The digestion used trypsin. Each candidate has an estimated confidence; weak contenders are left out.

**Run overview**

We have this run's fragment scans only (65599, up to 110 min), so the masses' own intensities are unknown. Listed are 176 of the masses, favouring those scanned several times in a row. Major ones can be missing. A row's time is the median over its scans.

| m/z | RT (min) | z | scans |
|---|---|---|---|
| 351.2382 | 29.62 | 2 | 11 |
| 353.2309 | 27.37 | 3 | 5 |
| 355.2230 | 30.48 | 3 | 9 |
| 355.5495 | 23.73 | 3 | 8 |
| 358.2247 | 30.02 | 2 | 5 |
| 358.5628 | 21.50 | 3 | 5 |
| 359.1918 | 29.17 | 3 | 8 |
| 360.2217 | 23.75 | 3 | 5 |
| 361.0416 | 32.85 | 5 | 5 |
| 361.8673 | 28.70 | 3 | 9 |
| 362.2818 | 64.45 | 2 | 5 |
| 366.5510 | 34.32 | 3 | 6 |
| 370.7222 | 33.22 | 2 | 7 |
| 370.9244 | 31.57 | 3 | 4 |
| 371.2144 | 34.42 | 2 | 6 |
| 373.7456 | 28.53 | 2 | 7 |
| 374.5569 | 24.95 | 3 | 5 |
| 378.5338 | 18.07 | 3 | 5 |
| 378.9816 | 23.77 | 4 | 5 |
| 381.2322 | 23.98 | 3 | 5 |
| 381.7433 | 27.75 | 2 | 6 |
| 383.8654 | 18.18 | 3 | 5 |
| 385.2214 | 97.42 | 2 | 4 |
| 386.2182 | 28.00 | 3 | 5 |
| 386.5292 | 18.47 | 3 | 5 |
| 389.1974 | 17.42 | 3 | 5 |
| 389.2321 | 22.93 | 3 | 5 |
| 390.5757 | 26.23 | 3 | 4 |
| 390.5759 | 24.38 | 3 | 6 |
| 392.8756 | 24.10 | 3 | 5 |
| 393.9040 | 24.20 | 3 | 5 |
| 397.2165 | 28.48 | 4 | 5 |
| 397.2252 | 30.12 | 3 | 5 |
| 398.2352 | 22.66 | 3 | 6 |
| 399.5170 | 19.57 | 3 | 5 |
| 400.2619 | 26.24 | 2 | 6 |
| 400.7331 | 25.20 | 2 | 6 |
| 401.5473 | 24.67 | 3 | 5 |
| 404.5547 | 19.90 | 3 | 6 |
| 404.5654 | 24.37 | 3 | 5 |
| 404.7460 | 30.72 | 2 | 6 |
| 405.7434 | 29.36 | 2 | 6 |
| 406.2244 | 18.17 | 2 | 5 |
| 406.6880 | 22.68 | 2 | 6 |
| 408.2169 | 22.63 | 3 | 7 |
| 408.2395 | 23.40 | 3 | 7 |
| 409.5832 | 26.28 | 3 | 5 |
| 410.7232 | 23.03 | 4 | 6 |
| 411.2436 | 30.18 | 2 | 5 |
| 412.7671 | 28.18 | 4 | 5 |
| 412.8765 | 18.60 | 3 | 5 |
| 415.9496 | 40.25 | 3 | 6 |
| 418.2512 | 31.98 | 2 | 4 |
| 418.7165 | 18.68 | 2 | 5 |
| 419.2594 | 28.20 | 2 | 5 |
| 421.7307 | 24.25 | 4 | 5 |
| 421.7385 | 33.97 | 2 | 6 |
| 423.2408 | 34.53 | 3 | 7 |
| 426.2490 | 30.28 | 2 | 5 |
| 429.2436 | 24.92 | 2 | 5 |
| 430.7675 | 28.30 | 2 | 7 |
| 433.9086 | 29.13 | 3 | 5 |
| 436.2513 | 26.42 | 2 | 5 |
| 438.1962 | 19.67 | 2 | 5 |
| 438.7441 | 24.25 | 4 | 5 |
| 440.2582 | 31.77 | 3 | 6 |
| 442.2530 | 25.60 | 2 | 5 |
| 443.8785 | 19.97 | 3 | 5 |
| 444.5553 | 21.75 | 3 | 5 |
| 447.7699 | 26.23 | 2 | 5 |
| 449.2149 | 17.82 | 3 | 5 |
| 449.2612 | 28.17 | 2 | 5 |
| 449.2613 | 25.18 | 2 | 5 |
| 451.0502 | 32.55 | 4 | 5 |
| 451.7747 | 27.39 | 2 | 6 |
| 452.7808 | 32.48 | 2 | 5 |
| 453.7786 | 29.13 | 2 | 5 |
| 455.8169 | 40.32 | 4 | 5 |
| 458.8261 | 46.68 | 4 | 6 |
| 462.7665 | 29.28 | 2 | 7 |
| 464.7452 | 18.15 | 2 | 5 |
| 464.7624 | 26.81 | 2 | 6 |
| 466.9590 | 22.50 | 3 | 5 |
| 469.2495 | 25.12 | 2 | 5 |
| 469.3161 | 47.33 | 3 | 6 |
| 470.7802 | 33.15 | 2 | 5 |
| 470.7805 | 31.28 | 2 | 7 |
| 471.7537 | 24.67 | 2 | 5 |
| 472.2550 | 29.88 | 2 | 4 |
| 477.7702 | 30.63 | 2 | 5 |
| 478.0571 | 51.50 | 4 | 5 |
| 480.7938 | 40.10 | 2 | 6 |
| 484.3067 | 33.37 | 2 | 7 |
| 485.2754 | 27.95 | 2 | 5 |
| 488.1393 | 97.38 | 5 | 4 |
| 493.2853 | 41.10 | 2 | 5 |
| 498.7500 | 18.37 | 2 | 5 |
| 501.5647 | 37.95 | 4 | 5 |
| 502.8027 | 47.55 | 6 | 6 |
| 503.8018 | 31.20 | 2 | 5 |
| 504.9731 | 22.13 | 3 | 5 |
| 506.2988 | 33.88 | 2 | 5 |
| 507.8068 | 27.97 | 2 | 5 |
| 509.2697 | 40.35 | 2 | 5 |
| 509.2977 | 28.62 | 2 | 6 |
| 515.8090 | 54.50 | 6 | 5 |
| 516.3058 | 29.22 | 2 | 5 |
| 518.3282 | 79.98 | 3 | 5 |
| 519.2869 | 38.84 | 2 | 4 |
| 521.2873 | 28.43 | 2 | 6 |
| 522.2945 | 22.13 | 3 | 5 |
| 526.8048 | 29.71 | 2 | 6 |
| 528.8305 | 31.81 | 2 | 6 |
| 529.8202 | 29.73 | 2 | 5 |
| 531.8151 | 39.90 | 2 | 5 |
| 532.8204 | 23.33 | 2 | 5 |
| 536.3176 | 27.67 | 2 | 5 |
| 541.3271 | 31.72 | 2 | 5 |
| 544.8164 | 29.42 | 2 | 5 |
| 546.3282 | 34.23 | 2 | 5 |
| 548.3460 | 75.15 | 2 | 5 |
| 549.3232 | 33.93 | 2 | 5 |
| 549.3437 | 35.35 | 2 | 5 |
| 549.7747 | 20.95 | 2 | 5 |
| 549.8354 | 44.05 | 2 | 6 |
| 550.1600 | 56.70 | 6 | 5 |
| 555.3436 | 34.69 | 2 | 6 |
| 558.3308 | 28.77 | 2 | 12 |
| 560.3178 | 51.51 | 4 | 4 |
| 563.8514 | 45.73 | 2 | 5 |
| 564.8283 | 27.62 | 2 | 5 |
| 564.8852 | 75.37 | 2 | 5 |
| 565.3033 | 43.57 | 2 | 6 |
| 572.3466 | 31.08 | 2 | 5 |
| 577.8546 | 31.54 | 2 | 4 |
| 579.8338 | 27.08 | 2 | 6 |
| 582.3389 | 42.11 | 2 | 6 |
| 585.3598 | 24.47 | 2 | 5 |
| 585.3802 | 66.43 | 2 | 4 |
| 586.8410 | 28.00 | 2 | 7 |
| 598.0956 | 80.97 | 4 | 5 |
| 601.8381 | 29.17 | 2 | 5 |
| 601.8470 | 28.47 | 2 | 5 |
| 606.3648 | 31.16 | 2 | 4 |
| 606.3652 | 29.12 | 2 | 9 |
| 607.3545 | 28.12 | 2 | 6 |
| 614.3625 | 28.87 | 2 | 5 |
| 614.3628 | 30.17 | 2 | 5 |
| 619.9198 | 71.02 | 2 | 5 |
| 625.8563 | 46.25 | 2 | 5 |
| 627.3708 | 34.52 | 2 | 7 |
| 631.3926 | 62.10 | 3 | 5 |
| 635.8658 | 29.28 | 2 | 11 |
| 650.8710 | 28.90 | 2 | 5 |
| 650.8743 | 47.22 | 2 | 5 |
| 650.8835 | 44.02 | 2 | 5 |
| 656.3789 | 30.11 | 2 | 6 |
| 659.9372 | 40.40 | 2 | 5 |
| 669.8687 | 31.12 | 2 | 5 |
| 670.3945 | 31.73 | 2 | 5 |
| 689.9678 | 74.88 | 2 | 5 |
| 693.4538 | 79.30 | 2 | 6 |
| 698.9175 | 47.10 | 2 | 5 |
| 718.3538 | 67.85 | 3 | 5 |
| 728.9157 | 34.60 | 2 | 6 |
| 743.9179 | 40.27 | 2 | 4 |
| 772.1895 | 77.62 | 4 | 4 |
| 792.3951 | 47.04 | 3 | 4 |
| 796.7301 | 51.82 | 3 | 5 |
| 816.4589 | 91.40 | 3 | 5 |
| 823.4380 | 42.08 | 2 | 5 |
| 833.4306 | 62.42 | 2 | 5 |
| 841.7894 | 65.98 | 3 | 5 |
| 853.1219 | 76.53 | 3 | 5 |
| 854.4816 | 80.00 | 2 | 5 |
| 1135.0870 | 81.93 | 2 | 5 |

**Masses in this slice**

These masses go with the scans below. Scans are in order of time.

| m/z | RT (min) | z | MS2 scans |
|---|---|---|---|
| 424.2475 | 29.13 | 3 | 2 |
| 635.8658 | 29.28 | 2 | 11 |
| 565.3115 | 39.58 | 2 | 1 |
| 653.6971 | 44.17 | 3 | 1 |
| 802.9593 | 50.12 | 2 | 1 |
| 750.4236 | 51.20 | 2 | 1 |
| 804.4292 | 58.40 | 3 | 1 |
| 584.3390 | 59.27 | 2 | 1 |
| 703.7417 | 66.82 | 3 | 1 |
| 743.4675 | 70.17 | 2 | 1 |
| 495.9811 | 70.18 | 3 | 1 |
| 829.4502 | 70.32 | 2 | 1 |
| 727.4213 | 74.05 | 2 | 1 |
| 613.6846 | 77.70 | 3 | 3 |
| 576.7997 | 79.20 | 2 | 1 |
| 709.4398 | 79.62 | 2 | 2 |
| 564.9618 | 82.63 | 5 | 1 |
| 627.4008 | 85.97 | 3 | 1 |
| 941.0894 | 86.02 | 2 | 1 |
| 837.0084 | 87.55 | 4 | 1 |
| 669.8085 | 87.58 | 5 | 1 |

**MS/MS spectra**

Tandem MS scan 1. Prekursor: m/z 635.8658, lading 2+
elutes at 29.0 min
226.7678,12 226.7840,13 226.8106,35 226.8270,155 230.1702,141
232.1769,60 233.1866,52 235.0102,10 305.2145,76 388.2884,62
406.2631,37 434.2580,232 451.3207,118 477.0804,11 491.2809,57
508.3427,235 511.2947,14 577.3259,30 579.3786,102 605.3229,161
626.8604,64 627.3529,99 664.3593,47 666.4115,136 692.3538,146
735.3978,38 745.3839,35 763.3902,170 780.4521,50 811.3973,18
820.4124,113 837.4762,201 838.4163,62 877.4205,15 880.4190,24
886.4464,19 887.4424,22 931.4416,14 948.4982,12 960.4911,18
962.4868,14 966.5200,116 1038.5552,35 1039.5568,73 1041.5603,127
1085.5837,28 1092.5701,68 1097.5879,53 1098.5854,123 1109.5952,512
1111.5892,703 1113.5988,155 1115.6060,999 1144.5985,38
Call: (+304.21)-EGNSAGK(+304.21)
Est. probability: 0.99
Alternative assignments: none close
Matched peaks:
  305.2145 cleaved tag
  406.2631 a1
  434.2580 b1
  451.3207 y1
  491.2809 b2
  508.3427 y2
  577.3259 a3
  579.3786 y3
  605.3229 b3
  626.8604 prec-H2O++
  627.3529 prec-NH3++
  664.3593 a4
  666.4115 y4
  692.3538 b4
  735.3978 a5
  745.3839 b5-H2O
  763.3902 b5
  780.4521 y5
  820.4124 b6
  837.4762 y6

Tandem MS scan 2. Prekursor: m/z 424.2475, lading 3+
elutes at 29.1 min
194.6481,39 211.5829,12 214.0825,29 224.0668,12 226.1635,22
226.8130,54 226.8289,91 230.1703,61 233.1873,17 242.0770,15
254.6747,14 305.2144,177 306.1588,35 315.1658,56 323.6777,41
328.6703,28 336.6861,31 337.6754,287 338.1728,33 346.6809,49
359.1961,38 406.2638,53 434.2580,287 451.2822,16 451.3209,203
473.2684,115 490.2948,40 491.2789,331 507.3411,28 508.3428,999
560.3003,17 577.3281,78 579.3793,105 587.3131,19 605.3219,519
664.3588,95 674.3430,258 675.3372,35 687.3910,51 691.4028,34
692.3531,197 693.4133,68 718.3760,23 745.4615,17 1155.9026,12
The same neutral mass as scan 1, at another charge and at about the same time. Shared peaks include scan 1's b1, b2, b3, b4, y1, y2 and y3.
Call: (+304.21)-EGNSAGK(+304.21)
Est. probability: 0.98
Alternative assignments: none close
Matched peaks:
  226.1635 y1++
  254.6747 y2++
  305.2144 cleaved tag
  406.2638 a1
  434.2580 b1
  451.3209 y1
  473.2684 b2-H2O
  491.2789 b2
  508.3428 y2
  577.3281 a3
  579.3793 y3
  587.3131 b3-H2O
  605.3219 b3
  664.3588 a4
  674.3430 b4-H2O
  692.3531 b4

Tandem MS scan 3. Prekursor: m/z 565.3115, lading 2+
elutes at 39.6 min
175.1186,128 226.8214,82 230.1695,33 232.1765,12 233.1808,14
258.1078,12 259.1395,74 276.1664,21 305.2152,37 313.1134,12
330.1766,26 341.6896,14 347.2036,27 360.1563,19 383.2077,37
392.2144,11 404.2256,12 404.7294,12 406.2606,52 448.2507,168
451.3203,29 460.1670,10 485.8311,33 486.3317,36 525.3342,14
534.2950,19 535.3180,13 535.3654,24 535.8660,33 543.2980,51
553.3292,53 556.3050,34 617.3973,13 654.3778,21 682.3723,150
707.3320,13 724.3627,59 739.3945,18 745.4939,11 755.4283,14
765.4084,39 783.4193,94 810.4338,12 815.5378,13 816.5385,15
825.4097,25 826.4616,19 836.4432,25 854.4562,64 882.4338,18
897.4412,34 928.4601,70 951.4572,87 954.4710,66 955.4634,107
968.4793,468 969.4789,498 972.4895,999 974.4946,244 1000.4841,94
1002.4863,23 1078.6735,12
Call: (+304.21)-TFETATR
Est. probability: 0.99
Alternative assignments: none close
Matched peaks:
  175.1186 y1
  259.1395 y2-NH3
  276.1664 y2
  305.2152 cleaved tag
  330.1766 y3-NH3
  347.2036 y3
  406.2606 b1
  448.2507 y4
  525.3342 a2
  535.3180 b2-H2O
  553.3292 b2
  556.3050 prec-H2O++
  654.3778 a3
  682.3723 b3
  707.3320 y6-NH3
  724.3627 y6
  755.4283 a4
  765.4084 b4-H2O
  783.4193 b4
  826.4616 a5
  836.4432 b5-H2O
  854.4562 b5

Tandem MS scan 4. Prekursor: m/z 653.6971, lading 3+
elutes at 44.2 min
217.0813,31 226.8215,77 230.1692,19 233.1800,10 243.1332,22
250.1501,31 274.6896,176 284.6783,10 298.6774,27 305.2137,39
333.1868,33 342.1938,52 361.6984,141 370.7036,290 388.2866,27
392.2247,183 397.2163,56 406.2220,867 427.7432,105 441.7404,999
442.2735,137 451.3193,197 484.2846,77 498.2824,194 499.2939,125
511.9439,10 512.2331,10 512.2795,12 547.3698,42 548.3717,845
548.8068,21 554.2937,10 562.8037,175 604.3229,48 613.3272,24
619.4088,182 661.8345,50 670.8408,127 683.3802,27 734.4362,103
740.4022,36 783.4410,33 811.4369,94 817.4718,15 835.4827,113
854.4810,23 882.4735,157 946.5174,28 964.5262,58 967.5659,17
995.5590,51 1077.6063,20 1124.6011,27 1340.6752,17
Call: (+304.21)-HGPSGAALETDAPK(+304.21)
Est. probability: 0.99
Alternative assignments: none close
Matched peaks:
  217.0813 internal TD
  243.1332 internal LE
  250.1501 b2++
  274.6896 y2++
  298.6774 b3++
  305.2137 cleaved tag
  333.1868 b4-H2O++
  342.1938 b4++
  361.6984 b5-H2O++
  370.7036 b5++
  397.2163 b6-H2O++
  406.2220 b6++
  441.7404 b7++
  442.2735 b1
  451.3193 y1
  498.2824 b8++
  499.2939 b2
  548.3717 y2
  562.8037 b9++
  604.3229 b10-H2O++
  613.3272 b10++
  619.4088 y3
  661.8345 b11-H2O++
  670.8408 b11++
  683.3802 b4
  734.4362 y4
  740.4022 b5
  783.4410 a6
  811.4369 b6
  817.4718 y5-H2O
  835.4827 y5
  854.4810 a7
  882.4735 b7
  946.5174 y6-H2O
  964.5262 y6
  967.5659 a8
  995.5590 b8
  1077.6063 y7
  1124.6011 b9
  1340.6752 b11

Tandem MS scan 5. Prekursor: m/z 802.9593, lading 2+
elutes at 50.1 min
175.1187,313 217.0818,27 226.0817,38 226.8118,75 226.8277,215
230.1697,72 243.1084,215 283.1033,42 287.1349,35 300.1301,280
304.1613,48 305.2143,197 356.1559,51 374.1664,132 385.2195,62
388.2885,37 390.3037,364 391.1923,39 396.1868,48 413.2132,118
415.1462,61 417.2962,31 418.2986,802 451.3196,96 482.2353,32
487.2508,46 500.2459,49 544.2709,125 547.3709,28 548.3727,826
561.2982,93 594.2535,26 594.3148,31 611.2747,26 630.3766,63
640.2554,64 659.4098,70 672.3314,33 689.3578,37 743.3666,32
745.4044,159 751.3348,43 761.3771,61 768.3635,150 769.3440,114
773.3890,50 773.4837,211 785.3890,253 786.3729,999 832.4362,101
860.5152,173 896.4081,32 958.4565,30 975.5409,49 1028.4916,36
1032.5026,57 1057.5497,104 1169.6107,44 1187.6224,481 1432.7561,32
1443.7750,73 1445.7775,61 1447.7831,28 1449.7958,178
Call: (+304.21)-IPDDSPQPK(+304.21)
Est. probability: 0.99
Alternative assignments: none close
Matched peaks:
  305.2143 cleaved tag
  390.3037 a1
  415.1462 internal PDDS
  418.2986 b1
  451.3196 y1
  548.3727 y2
  594.3148 y8++
  630.3766 b3
  640.2554 internal PDDSPQ
  659.4098 y3-NH3
  745.4044 b4
  773.4837 y4
  832.4362 b5
  860.5152 y5
  975.5409 y6
  1057.5497 b7
  1169.6107 y8-H2O
  1187.6224 y8

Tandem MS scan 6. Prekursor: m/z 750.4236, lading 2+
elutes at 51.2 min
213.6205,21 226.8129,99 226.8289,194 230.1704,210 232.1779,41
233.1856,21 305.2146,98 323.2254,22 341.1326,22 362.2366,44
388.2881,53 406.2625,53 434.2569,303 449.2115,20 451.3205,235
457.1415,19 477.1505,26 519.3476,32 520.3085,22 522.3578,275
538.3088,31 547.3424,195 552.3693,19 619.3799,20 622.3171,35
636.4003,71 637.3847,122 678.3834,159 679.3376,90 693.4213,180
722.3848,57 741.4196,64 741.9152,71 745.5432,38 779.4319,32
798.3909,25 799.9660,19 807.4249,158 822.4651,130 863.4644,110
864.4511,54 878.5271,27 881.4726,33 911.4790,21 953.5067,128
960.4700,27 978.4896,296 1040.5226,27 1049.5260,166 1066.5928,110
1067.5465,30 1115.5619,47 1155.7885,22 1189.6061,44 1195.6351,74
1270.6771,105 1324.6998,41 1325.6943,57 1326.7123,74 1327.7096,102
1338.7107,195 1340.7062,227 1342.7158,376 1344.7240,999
Call: (+304.21)-ELMEGNAK(+304.21)
Est. probability: 0.99
Alternative assignments: none close
Matched peaks:
  305.2146 cleaved tag
  406.2625 a1
  434.2569 b1
  451.3205 y1
  519.3476 a2
  522.3578 y2
  547.3424 b2
  619.3799 y3-NH3
  636.4003 y3
  678.3834 b3
  693.4213 y4
  741.4196 prec-H2O++
  741.9152 prec-NH3++
  779.4319 a4
  807.4249 b4
  822.4651 y5
  864.4511 b5
  953.5067 y6
  978.4896 b6
  1049.5260 b7
  1066.5928 y7

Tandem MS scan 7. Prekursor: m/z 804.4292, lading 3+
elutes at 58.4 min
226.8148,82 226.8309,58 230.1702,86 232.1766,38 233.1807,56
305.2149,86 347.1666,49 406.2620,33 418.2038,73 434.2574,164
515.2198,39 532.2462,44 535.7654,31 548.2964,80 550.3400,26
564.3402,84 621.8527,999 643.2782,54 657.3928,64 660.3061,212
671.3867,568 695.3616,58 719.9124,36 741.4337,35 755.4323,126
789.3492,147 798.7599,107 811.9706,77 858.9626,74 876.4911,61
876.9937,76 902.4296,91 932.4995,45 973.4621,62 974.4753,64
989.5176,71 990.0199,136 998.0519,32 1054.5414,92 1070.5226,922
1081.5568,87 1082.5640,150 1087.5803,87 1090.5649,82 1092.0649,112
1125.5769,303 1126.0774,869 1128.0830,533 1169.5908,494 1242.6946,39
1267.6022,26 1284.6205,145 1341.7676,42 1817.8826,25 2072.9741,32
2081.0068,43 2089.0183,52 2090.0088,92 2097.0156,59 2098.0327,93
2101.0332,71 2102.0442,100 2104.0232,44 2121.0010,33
Call: (+304.21)-ENFK(+304.21)DVPAIEQNAGDR
Est. probability: 0.99
Alternative assignments: none close
Matched peaks:
  305.2149 cleaved tag
  347.1666 y3
  406.2620 a1
  418.2038 y4
  434.2574 b1
  515.2198 y5-NH3
  532.2462 y5
  535.7654 y10++
  548.2964 b2
  564.3402 b4++
  621.8527 b5++
  643.2782 y6-NH3
  660.3061 y6
  671.3867 b6++
  695.3616 b3
  719.9124 b7++
  755.4323 b8++
  789.3492 y7
  798.7599 prec-NH3+++
  811.9706 b9++
  858.9626 y13++
  876.4911 b10++
  876.9937 b10++ iso1
  902.4296 y8
  932.4995 y14++
  973.4621 y9
  989.5176 y15++
  990.0199 y15++ iso1
  1070.5226 y10
  1169.5908 y11
  1242.6946 b5
  1267.6022 y12-NH3
  1284.6205 y12
  1341.7676 b6

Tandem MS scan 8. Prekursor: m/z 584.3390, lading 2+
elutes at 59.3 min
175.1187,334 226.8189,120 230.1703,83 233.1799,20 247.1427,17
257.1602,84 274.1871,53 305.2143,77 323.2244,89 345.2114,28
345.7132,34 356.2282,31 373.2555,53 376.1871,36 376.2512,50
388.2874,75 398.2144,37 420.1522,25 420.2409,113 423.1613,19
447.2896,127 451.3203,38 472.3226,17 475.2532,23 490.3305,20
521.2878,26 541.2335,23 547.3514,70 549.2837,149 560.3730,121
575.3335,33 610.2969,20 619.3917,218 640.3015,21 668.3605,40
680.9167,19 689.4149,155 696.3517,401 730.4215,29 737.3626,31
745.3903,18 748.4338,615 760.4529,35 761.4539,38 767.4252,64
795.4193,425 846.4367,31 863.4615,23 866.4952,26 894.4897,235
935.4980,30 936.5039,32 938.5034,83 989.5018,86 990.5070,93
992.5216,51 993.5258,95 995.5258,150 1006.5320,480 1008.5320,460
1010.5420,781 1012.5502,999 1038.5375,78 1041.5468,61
Call: (+304.21)-DEFVVVR
Est. probability: 0.99
Alternative assignments: none close
Matched peaks:
  175.1187 y1
  257.1602 y2-NH3
  274.1871 y2
  305.2143 cleaved tag
  356.2282 y3-NH3
  373.2555 y3
  376.1871 internal EFV
  420.2409 b1
  472.3226 y4
  475.2532 internal EFVV
  521.2878 a2
  549.2837 b2
  575.3335 prec-H2O++
  619.3917 y5
  668.3605 a3
  696.3517 b3
  730.4215 y6-H2O
  748.4338 y6
  767.4252 a4
  795.4193 b4
  866.4952 a5
  894.4897 b5

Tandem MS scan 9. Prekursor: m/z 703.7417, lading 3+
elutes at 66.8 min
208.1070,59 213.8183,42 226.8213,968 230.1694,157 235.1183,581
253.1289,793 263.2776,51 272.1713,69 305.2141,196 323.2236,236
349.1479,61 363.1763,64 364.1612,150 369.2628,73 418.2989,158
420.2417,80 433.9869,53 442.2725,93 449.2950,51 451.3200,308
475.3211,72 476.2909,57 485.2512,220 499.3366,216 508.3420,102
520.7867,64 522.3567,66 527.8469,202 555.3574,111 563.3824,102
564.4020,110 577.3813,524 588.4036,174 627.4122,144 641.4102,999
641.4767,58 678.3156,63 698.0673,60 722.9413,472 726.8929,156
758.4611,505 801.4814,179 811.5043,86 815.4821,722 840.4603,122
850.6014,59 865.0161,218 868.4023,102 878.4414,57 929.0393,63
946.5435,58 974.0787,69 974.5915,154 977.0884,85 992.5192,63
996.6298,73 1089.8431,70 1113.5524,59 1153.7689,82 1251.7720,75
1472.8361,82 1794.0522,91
Call: (+304.21)-K(+304.21)LFGVQYANVQPH
Est. probability: 0.99
Alternative assignments: none close
Matched peaks:
  235.1183 y2-H2O
  253.1289 y2
  305.2141 cleaved tag
  349.1479 internal YAN
  363.1763 y3-H2O
  364.1612 y3-NH3
  369.2628 b1++
  499.3366 b3++
  527.8469 b4++
  577.3813 b5++
  641.4102 b6++
  698.0673 prec-NH3+++
  722.9413 b7++
  758.4611 b8++
  815.4821 b9++
  850.6014 b2
  865.0161 b10++
  929.0393 b11++

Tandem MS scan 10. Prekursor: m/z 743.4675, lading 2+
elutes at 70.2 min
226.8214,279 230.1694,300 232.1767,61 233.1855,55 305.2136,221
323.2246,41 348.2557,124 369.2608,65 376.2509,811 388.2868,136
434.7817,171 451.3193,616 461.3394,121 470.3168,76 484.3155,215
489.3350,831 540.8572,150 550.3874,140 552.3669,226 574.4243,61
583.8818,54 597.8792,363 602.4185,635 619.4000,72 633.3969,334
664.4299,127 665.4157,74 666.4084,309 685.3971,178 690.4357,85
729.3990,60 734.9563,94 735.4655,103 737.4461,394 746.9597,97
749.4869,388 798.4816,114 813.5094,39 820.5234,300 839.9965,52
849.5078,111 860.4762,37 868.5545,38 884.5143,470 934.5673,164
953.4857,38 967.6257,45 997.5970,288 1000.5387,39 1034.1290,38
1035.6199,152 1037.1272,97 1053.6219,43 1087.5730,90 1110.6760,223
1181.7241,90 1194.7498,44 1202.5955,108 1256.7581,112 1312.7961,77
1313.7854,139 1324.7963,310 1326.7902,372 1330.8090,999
Call: (+304.21)-AIIFANTK(+304.21)
Est. probability: 0.99
Alternative assignments: none close
Matched peaks:
  305.2136 cleaved tag
  348.2557 a1
  376.2509 b1
  451.3193 y1
  461.3394 a2
  489.3350 b2
  552.3669 y2
  574.4243 a3
  602.4185 b3
  666.4084 y3
  734.9563 prec-NH3++
  737.4461 y4
  749.4869 b4
  820.5234 b5
  884.5143 y5
  934.5673 b6
  997.5970 y6
  1035.6199 b7
  1110.6760 y7
Probably co-isolated: (+304.21)-K(+304.21)MVINALNANVK(+304.21) (3+), giving y2 550.3874, y3 664.4299, y4 735.4655, y5 849.5078, b2 868.5545, b3 967.6257, b5 1194.7498

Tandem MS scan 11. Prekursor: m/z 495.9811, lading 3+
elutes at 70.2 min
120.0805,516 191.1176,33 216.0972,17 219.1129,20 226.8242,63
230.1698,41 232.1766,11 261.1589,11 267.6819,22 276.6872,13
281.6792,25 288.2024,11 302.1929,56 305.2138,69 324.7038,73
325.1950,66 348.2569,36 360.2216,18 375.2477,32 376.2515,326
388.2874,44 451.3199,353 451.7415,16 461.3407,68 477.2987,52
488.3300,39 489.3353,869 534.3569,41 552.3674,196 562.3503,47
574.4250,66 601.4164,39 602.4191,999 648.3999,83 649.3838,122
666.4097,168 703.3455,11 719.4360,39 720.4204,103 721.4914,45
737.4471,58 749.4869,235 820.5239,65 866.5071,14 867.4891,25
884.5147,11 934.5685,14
The same neutral mass as scan 10, at another charge and at about the same time. Recurring here: scan 10's b4, b5, b6, y1, y2, y3, y4 and y5.
Call: (+304.21)-AIIFANTK(+304.21)
Est. probability: 0.99
Alternative assignments: none close
Matched peaks:
  120.0805 imm(F)
  191.1176 internal FA-CO
  216.0972 internal NT
  219.1129 internal FA
  261.1589 internal IF
  267.6819 y2-H2O++
  276.6872 y2++
  305.2138 cleaved tag
  324.7038 y3-H2O++
  325.1950 y3-NH3++
  348.2569 a1
  360.2216 y4-H2O++
  376.2515 b1
  451.3199 y1
  461.3407 a2
  489.3353 b2
  534.3569 y2-H2O
  552.3674 y2
  574.4250 a3
  602.4191 b3
  648.3999 y3-H2O
  649.3838 y3-NH3
  666.4097 y3
  719.4360 y4-H2O
  720.4204 y4-NH3
  721.4914 a4
  737.4471 y4
  749.4869 b4
  820.5239 b5
  866.5071 y5-H2O
  867.4891 y5-NH3
  884.5147 y5
  934.5685 b6

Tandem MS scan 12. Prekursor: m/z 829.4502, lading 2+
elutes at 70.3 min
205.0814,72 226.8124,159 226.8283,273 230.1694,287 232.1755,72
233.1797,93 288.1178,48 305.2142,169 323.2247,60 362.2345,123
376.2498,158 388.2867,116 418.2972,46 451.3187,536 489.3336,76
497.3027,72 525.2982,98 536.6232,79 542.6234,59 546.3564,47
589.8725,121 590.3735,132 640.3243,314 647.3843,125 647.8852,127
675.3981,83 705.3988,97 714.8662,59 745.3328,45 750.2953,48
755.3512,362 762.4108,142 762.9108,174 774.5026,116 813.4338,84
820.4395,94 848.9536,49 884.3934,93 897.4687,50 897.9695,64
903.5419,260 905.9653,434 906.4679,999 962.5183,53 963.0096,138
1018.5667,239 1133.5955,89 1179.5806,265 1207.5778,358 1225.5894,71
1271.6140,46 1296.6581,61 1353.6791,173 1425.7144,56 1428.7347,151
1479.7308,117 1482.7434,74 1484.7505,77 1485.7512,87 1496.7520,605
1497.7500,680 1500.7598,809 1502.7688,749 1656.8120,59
Call: (+304.21)-GYDDED(-18.01)ILK(+304.21)
Est. probability: 0.85
Alternative assignments: none close
Matched peaks:
  305.2142 cleaved tag
  362.2345 b1
  451.3187 y1
  497.3027 a2
  525.2982 b2
  640.3243 b3
  755.3512 b4
  774.5026 y4
  820.4395 prec-H2O++
  884.3934 b5
  903.5419 y5
  1018.5667 y6
  1133.5955 y7
  1179.5806 a8
  1207.5778 b8
  1296.6581 y8

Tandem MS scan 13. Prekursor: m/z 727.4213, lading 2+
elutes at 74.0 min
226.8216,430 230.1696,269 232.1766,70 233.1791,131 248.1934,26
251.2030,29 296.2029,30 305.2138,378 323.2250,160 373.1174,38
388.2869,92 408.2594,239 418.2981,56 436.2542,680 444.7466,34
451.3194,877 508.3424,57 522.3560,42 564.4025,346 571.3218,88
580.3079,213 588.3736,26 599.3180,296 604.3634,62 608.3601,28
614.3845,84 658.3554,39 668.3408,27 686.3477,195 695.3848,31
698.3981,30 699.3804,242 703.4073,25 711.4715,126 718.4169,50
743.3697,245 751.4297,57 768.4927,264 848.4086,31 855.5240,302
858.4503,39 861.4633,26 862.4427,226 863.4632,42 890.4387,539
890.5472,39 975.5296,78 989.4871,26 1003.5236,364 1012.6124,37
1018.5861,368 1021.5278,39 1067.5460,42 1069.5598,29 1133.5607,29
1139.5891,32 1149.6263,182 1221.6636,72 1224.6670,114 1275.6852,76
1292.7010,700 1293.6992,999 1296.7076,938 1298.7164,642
Call: (+304.21)-MYSGFLK(+304.21)
Est. probability: 0.99
Alternative assignments: none close
Matched peaks:
  305.2138 cleaved tag
  408.2594 a1
  436.2542 b1
  451.3194 y1
  564.4025 y2
  571.3218 a2
  599.3180 b2
  658.3554 a3
  668.3408 b3-H2O
  686.3477 b3
  711.4715 y3
  718.4169 prec-H2O++
  743.3697 b4
  768.4927 y4
  855.5240 y5
  862.4427 a5
  890.4387 b5
  975.5296 a6
  1003.5236 b6
  1018.5861 y6

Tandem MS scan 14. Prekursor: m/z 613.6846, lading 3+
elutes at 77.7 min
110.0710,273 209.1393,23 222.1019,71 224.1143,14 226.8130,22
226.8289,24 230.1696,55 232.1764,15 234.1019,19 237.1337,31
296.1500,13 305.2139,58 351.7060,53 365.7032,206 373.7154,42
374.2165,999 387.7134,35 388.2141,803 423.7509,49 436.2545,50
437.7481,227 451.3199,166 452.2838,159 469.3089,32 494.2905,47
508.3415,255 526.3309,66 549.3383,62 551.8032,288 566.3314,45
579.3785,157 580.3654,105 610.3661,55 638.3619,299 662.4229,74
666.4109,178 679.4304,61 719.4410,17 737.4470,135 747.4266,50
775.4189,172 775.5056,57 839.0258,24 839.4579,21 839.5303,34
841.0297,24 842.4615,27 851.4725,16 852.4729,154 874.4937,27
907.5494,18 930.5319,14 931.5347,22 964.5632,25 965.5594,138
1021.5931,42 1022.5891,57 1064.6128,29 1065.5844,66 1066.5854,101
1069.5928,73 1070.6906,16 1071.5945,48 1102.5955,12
Call: (+304.21)-FWHVLDASAGK(+304.21)
Est. probability: 0.99
Alternative assignments: none close
Matched peaks:
  110.0710 imm(H)
  209.1393 internal HV-CO
  237.1337 internal HV
  305.2139 cleaved tag
  388.2141 b3++
  437.7481 b4++
  451.3199 y1
  452.2838 b1
  494.2905 b5++
  508.3415 y2
  551.8032 b6++
  579.3785 y3
  610.3661 a2
  638.3619 b2
  666.4109 y4
  719.4410 y5-H2O
  737.4470 y5
  747.4266 a3
  775.4189 b3
  852.4729 y6
  874.4937 b4
  965.5594 y7
  1102.5955 b6

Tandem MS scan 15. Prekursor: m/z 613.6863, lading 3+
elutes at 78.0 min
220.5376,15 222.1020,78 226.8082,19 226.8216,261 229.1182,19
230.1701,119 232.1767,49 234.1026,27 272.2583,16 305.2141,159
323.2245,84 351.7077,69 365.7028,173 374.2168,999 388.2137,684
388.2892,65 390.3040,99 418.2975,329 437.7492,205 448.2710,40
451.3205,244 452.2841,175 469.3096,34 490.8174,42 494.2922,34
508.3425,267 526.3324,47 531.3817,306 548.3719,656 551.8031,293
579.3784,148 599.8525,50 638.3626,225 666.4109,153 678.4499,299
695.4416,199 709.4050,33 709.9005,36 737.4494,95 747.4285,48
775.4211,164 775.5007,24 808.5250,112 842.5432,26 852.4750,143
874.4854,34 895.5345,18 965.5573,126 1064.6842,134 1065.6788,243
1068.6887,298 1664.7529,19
Same precursor as scan 14 and at about the same time. Shared peaks include scan 14's b6++, y1, y2, y3, y4, y5, y6 and y7.
Call: (+304.21)-FWHVLDASAGK(+304.21)
Est. probability: 0.99
Alternative assignments: none close
Matched peaks:
  305.2141 cleaved tag
  388.2137 b3++
  437.7492 b4++
  451.3205 y1
  452.2841 b1
  494.2922 b5++
  508.3425 y2
  551.8031 b6++
  579.3784 y3
  638.3626 b2
  666.4109 y4
  737.4494 y5
  747.4285 a3
  775.4211 b3
  852.4750 y6
  874.4854 b4
  965.5573 y7

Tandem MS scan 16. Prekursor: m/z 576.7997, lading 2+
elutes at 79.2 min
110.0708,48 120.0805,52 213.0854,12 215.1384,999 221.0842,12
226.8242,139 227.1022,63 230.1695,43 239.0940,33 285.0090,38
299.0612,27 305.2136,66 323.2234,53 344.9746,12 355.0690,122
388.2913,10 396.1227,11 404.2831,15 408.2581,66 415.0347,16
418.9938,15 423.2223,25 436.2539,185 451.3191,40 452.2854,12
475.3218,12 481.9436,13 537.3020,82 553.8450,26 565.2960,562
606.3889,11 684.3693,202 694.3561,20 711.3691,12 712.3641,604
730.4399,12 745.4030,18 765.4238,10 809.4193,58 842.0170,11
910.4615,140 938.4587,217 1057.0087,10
Call: (+304.21)-MEFPEPV
Est. probability: 0.90
Alternative assignments: none close
Matched peaks:
  120.0805 imm(F)
  215.1384 y2
  227.1022 internal PE
  305.2136 cleaved tag
  408.2581 a1
  423.2223 y4-H2O
  436.2539 b1
  537.3020 a2
  565.2960 b2
  684.3693 a3
  694.3561 b3-H2O
  712.3641 b3
  809.4193 b4
  910.4615 a5
  938.4587 b5

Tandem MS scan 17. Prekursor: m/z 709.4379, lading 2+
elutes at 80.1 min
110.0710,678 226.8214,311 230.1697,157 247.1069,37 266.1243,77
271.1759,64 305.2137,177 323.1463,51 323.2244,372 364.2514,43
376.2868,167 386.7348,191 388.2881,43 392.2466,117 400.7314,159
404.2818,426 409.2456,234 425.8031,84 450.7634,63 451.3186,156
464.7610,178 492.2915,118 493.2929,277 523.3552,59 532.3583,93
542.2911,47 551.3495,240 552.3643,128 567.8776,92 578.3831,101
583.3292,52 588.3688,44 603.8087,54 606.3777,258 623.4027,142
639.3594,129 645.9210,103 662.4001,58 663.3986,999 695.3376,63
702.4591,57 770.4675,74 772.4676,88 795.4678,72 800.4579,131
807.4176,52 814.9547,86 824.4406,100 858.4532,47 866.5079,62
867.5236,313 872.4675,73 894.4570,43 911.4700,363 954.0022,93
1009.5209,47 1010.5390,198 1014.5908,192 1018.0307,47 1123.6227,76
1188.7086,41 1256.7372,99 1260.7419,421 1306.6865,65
Call: (+304.21)-VFPFATK(+304.21)
Est. probability: 0.99
Alternative assignments: none close
Matched peaks:
  305.2137 cleaved tag
  376.2868 a1
  404.2818 b1
  451.3186 y1
  523.3552 a2
  551.3495 b2
  552.3643 y2
  606.3777 y3-NH3
  623.4027 y3
  770.4675 y4
  795.4678 b4
  866.5079 b5
  867.5236 y5
  1014.5908 y6

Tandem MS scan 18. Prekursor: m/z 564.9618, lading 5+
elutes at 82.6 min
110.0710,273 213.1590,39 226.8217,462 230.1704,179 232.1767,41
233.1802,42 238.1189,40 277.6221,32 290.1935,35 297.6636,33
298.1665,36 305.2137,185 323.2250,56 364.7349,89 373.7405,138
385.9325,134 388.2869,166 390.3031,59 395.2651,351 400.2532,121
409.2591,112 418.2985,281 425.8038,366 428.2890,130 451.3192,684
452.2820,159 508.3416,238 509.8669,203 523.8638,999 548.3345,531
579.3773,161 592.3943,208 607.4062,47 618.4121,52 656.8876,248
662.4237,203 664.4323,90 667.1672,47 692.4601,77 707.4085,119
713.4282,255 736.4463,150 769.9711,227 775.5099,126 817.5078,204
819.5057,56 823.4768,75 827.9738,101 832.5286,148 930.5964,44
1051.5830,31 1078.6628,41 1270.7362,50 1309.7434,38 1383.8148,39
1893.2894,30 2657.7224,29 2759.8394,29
Call: (+304.21)-LK(+304.21)PVHVIIFSPFNIK(+304.21)R
Est. probability: 0.95
Alternative assignments: none close
Matched peaks:
  110.0710 imm(H)
  213.1590 internal VI
  305.2137 cleaved tag
  390.3031 a1
  395.2651 b5+++
  418.2985 b1
  425.8038 b2++
  428.2890 b6+++
  523.8638 b4++
  592.3943 b5++
  656.8876 y8++
  713.4282 y9++
  769.9711 y10++
  819.5057 y11++
  1078.6628 y6

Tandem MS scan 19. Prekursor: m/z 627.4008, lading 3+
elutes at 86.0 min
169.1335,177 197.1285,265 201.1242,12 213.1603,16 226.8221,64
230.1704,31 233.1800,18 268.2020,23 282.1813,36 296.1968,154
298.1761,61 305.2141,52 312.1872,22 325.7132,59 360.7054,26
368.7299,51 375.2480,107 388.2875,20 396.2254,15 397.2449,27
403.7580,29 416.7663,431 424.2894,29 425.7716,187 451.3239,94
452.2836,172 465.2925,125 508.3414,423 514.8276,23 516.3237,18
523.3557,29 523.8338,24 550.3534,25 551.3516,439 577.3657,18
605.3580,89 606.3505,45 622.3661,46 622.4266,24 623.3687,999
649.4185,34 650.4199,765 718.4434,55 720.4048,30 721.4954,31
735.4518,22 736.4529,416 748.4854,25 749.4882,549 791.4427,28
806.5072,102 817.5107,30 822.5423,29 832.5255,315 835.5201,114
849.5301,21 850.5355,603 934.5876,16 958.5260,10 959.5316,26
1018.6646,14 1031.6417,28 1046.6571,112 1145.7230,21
Call: (+304.21)-FVVVTPVVLNGK(+304.21)
Est. probability: 0.99
Alternative assignments: none close
Matched peaks:
  169.1335 internal PV-CO
  197.1285 internal PV
  201.1242 internal VT
  213.1603 internal VL
  296.1968 internal PVV
  298.1761 internal VTP
  305.2141 cleaved tag
  397.2449 internal VVTP
  424.2894 a1
  451.3239 y1
  452.2836 b1
  508.3414 y2
  523.3557 a2
  551.3516 b2
  605.3580 y3-NH3
  622.4266 a3
  650.4199 b3
  718.4434 y4-NH3
  721.4954 a4
  749.4882 b4
  817.5107 y5-NH3
  822.5423 a5
  832.5255 b5-H2O
  850.5355 b5
  1018.6646 a7
  1046.6571 b7
  1145.7230 b8

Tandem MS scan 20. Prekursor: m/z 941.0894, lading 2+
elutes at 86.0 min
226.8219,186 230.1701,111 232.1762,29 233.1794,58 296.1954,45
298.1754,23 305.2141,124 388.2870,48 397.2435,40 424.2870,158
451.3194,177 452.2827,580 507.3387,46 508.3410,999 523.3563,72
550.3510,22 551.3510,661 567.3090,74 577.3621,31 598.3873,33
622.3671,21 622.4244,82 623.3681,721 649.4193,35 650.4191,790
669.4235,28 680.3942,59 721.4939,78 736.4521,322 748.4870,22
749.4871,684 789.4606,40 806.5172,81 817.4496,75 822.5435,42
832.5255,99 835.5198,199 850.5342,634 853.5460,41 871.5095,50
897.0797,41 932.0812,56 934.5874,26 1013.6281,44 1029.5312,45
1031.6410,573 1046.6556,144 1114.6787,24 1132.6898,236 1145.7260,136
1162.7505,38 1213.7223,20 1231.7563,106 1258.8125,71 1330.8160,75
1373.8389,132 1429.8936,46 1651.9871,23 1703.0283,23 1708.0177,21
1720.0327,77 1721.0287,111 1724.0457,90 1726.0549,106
Compared with scan 19, this peptide measures about 0.98 Da heavier. Recurring here: scan 19's b2, b3, b4, b5, b7, b8, y1 and y2.
Call: (+304.21)-FVVVTPVVLN(+0.98)GK(+304.21)
Est. probability: 0.99
Alternative assignments: none close
Matched peaks:
  296.1954 internal PVV
  298.1754 internal VTP
  305.2141 cleaved tag
  397.2435 internal VVTP
  424.2870 a1
  451.3194 y1
  452.2827 b1
  508.3410 y2
  523.3563 a2
  551.3510 b2
  622.4244 a3
  623.3681 y3
  650.4191 b3
  721.4939 a4
  736.4521 y4
  749.4871 b4
  822.5435 a5
  832.5255 b5-H2O
  835.5198 y5
  850.5342 b5
  932.0812 prec-H2O++
  934.5874 y6
  1031.6410 y7
  1046.6556 b7
  1114.6787 y8-H2O
  1132.6898 y8
  1145.7260 b8
  1231.7563 y9
  1258.8125 b9
  1330.8160 y10
  1373.8389 b10
  1429.8936 y11

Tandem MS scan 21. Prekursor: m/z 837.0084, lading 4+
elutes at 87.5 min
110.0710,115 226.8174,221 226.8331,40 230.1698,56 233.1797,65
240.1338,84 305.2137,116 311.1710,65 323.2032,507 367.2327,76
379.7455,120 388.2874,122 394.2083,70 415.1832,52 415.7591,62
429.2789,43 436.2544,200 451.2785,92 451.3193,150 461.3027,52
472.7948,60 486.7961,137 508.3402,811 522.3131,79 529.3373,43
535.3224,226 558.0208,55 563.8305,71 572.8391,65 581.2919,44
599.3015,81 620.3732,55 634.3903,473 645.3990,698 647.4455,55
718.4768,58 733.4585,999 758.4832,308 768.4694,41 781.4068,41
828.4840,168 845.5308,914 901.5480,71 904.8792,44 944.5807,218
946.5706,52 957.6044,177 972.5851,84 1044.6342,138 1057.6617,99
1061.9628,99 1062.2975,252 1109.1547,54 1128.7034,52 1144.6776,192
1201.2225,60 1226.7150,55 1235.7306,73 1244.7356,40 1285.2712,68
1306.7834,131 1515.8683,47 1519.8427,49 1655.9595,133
Call: (+304.21)-MVVVPAAATIK(+304.21)PSETLALSVLHGK(+304.21)
Est. probability: 0.99
Alternative assignments: none close
Matched peaks:
  110.0710 imm(H)
  240.1338 internal PAA
  305.2137 cleaved tag
  311.1710 internal PAAA
  323.2032 y3++
  367.2327 internal VVPA
  379.7455 y4++
  415.1832 internal PSET
  429.2789 y5++
  436.2544 b1
  451.3193 y1
  472.7948 y6++
  508.3402 y2
  529.3373 y7++
  535.3224 b2
  599.3015 internal PSETLA
  634.3903 b3
  645.3990 y3
  718.4768 internal ATIK(+304.21)
  733.4585 b4
  758.4832 y4
  828.4840 y13++
  845.5308 b11++
  901.5480 b6
  944.5807 y6
  946.5706 b22+++
  972.5851 b7
  1044.6342 y14++
  1057.6617 y7
  1109.1547 b16++
  1128.7034 y8
  1144.6776 b9
  1201.2225 b18++
  1235.7306 b19-H2O++
  1244.7356 b19++
  1285.2712 b20-H2O++
  1306.7834 y20++
  1655.9595 y13

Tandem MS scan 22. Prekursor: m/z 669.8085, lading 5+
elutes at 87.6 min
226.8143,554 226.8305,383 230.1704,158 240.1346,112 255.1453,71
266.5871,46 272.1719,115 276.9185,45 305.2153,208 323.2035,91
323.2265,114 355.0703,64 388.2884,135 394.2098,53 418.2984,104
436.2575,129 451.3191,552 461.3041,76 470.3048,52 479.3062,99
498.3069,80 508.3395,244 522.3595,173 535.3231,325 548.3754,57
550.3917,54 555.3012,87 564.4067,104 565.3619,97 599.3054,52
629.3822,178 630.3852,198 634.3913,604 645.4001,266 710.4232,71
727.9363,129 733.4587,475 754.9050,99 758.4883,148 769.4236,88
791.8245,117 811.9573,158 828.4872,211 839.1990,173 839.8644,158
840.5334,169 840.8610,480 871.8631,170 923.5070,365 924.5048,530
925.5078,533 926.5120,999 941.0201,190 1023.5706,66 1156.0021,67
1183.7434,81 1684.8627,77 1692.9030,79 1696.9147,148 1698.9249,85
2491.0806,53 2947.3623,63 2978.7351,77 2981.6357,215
Same neutral mass as scan 21, at another charge and at about the same time. Recurring here: that scan's b3, b4, y1, y2, y3, y3++, y4 and y13++.
Call: (+304.21)-MVVVPAAATIK(+304.21)PSETLALSVLHGK(+304.21)
Est. probability: 0.90
Alternative assignments: none close
Matched peaks:
  240.1346 internal PAA
  305.2153 cleaved tag
  323.2035 y3++
  436.2575 b1
  451.3191 y1
  508.3395 y2
  535.3231 b2
  599.3054 internal PSETLA
  634.3913 b3
  645.4001 y3
  727.9363 y11-NH3++
  733.4587 b4
  758.4883 y4
  791.8245 y17+++
  828.4872 y13++
  840.5334 y5-NH3

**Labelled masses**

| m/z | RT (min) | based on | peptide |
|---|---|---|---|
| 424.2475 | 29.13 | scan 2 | (+304.21)-EGNSAGK(+304.21) |
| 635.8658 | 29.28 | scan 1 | (+304.21)-EGNSAGK(+304.21) |
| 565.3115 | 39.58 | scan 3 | (+304.21)-TFETATR |
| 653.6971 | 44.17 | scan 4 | (+304.21)-HGPSGAALETDAPK(+304.21) |
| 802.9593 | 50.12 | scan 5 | (+304.21)-IPDDSPQPK(+304.21) |
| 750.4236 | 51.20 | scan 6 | (+304.21)-ELMEGNAK(+304.21) |
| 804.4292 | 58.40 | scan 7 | (+304.21)-ENFK(+304.21)DVPAIEQNAGDR |
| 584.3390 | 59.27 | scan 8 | (+304.21)-DEFVVVR |
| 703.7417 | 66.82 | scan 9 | (+304.21)-K(+304.21)LFGVQYANVQPH |
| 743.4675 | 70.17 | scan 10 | (+304.21)-AIIFANTK(+304.21) |
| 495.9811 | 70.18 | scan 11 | (+304.21)-AIIFANTK(+304.21) |
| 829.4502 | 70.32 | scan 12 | (+304.21)-GYDDED(-18.01)ILK(+304.21) |
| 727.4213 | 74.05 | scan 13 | (+304.21)-MYSGFLK(+304.21) |
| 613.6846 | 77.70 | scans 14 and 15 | (+304.21)-FWHVLDASAGK(+304.21) |
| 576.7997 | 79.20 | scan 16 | (+304.21)-MEFPEPV |
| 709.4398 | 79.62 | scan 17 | (+304.21)-VFPFATK(+304.21) |
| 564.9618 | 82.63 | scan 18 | (+304.21)-LK(+304.21)PVHVIIFSPFNIK(+304.21)R |
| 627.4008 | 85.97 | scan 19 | (+304.21)-FVVVTPVVLNGK(+304.21) |
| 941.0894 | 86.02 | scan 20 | (+304.21)-FVVVTPVVLN(+0.98)GK(+304.21) |
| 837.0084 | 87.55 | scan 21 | (+304.21)-MVVVPAAATIK(+304.21)PSETLALSVLHGK(+304.21) |
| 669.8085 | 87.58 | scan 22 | (+304.21)-MVVVPAAATIK(+304.21)PSETLALSVLHGK(+304.21) |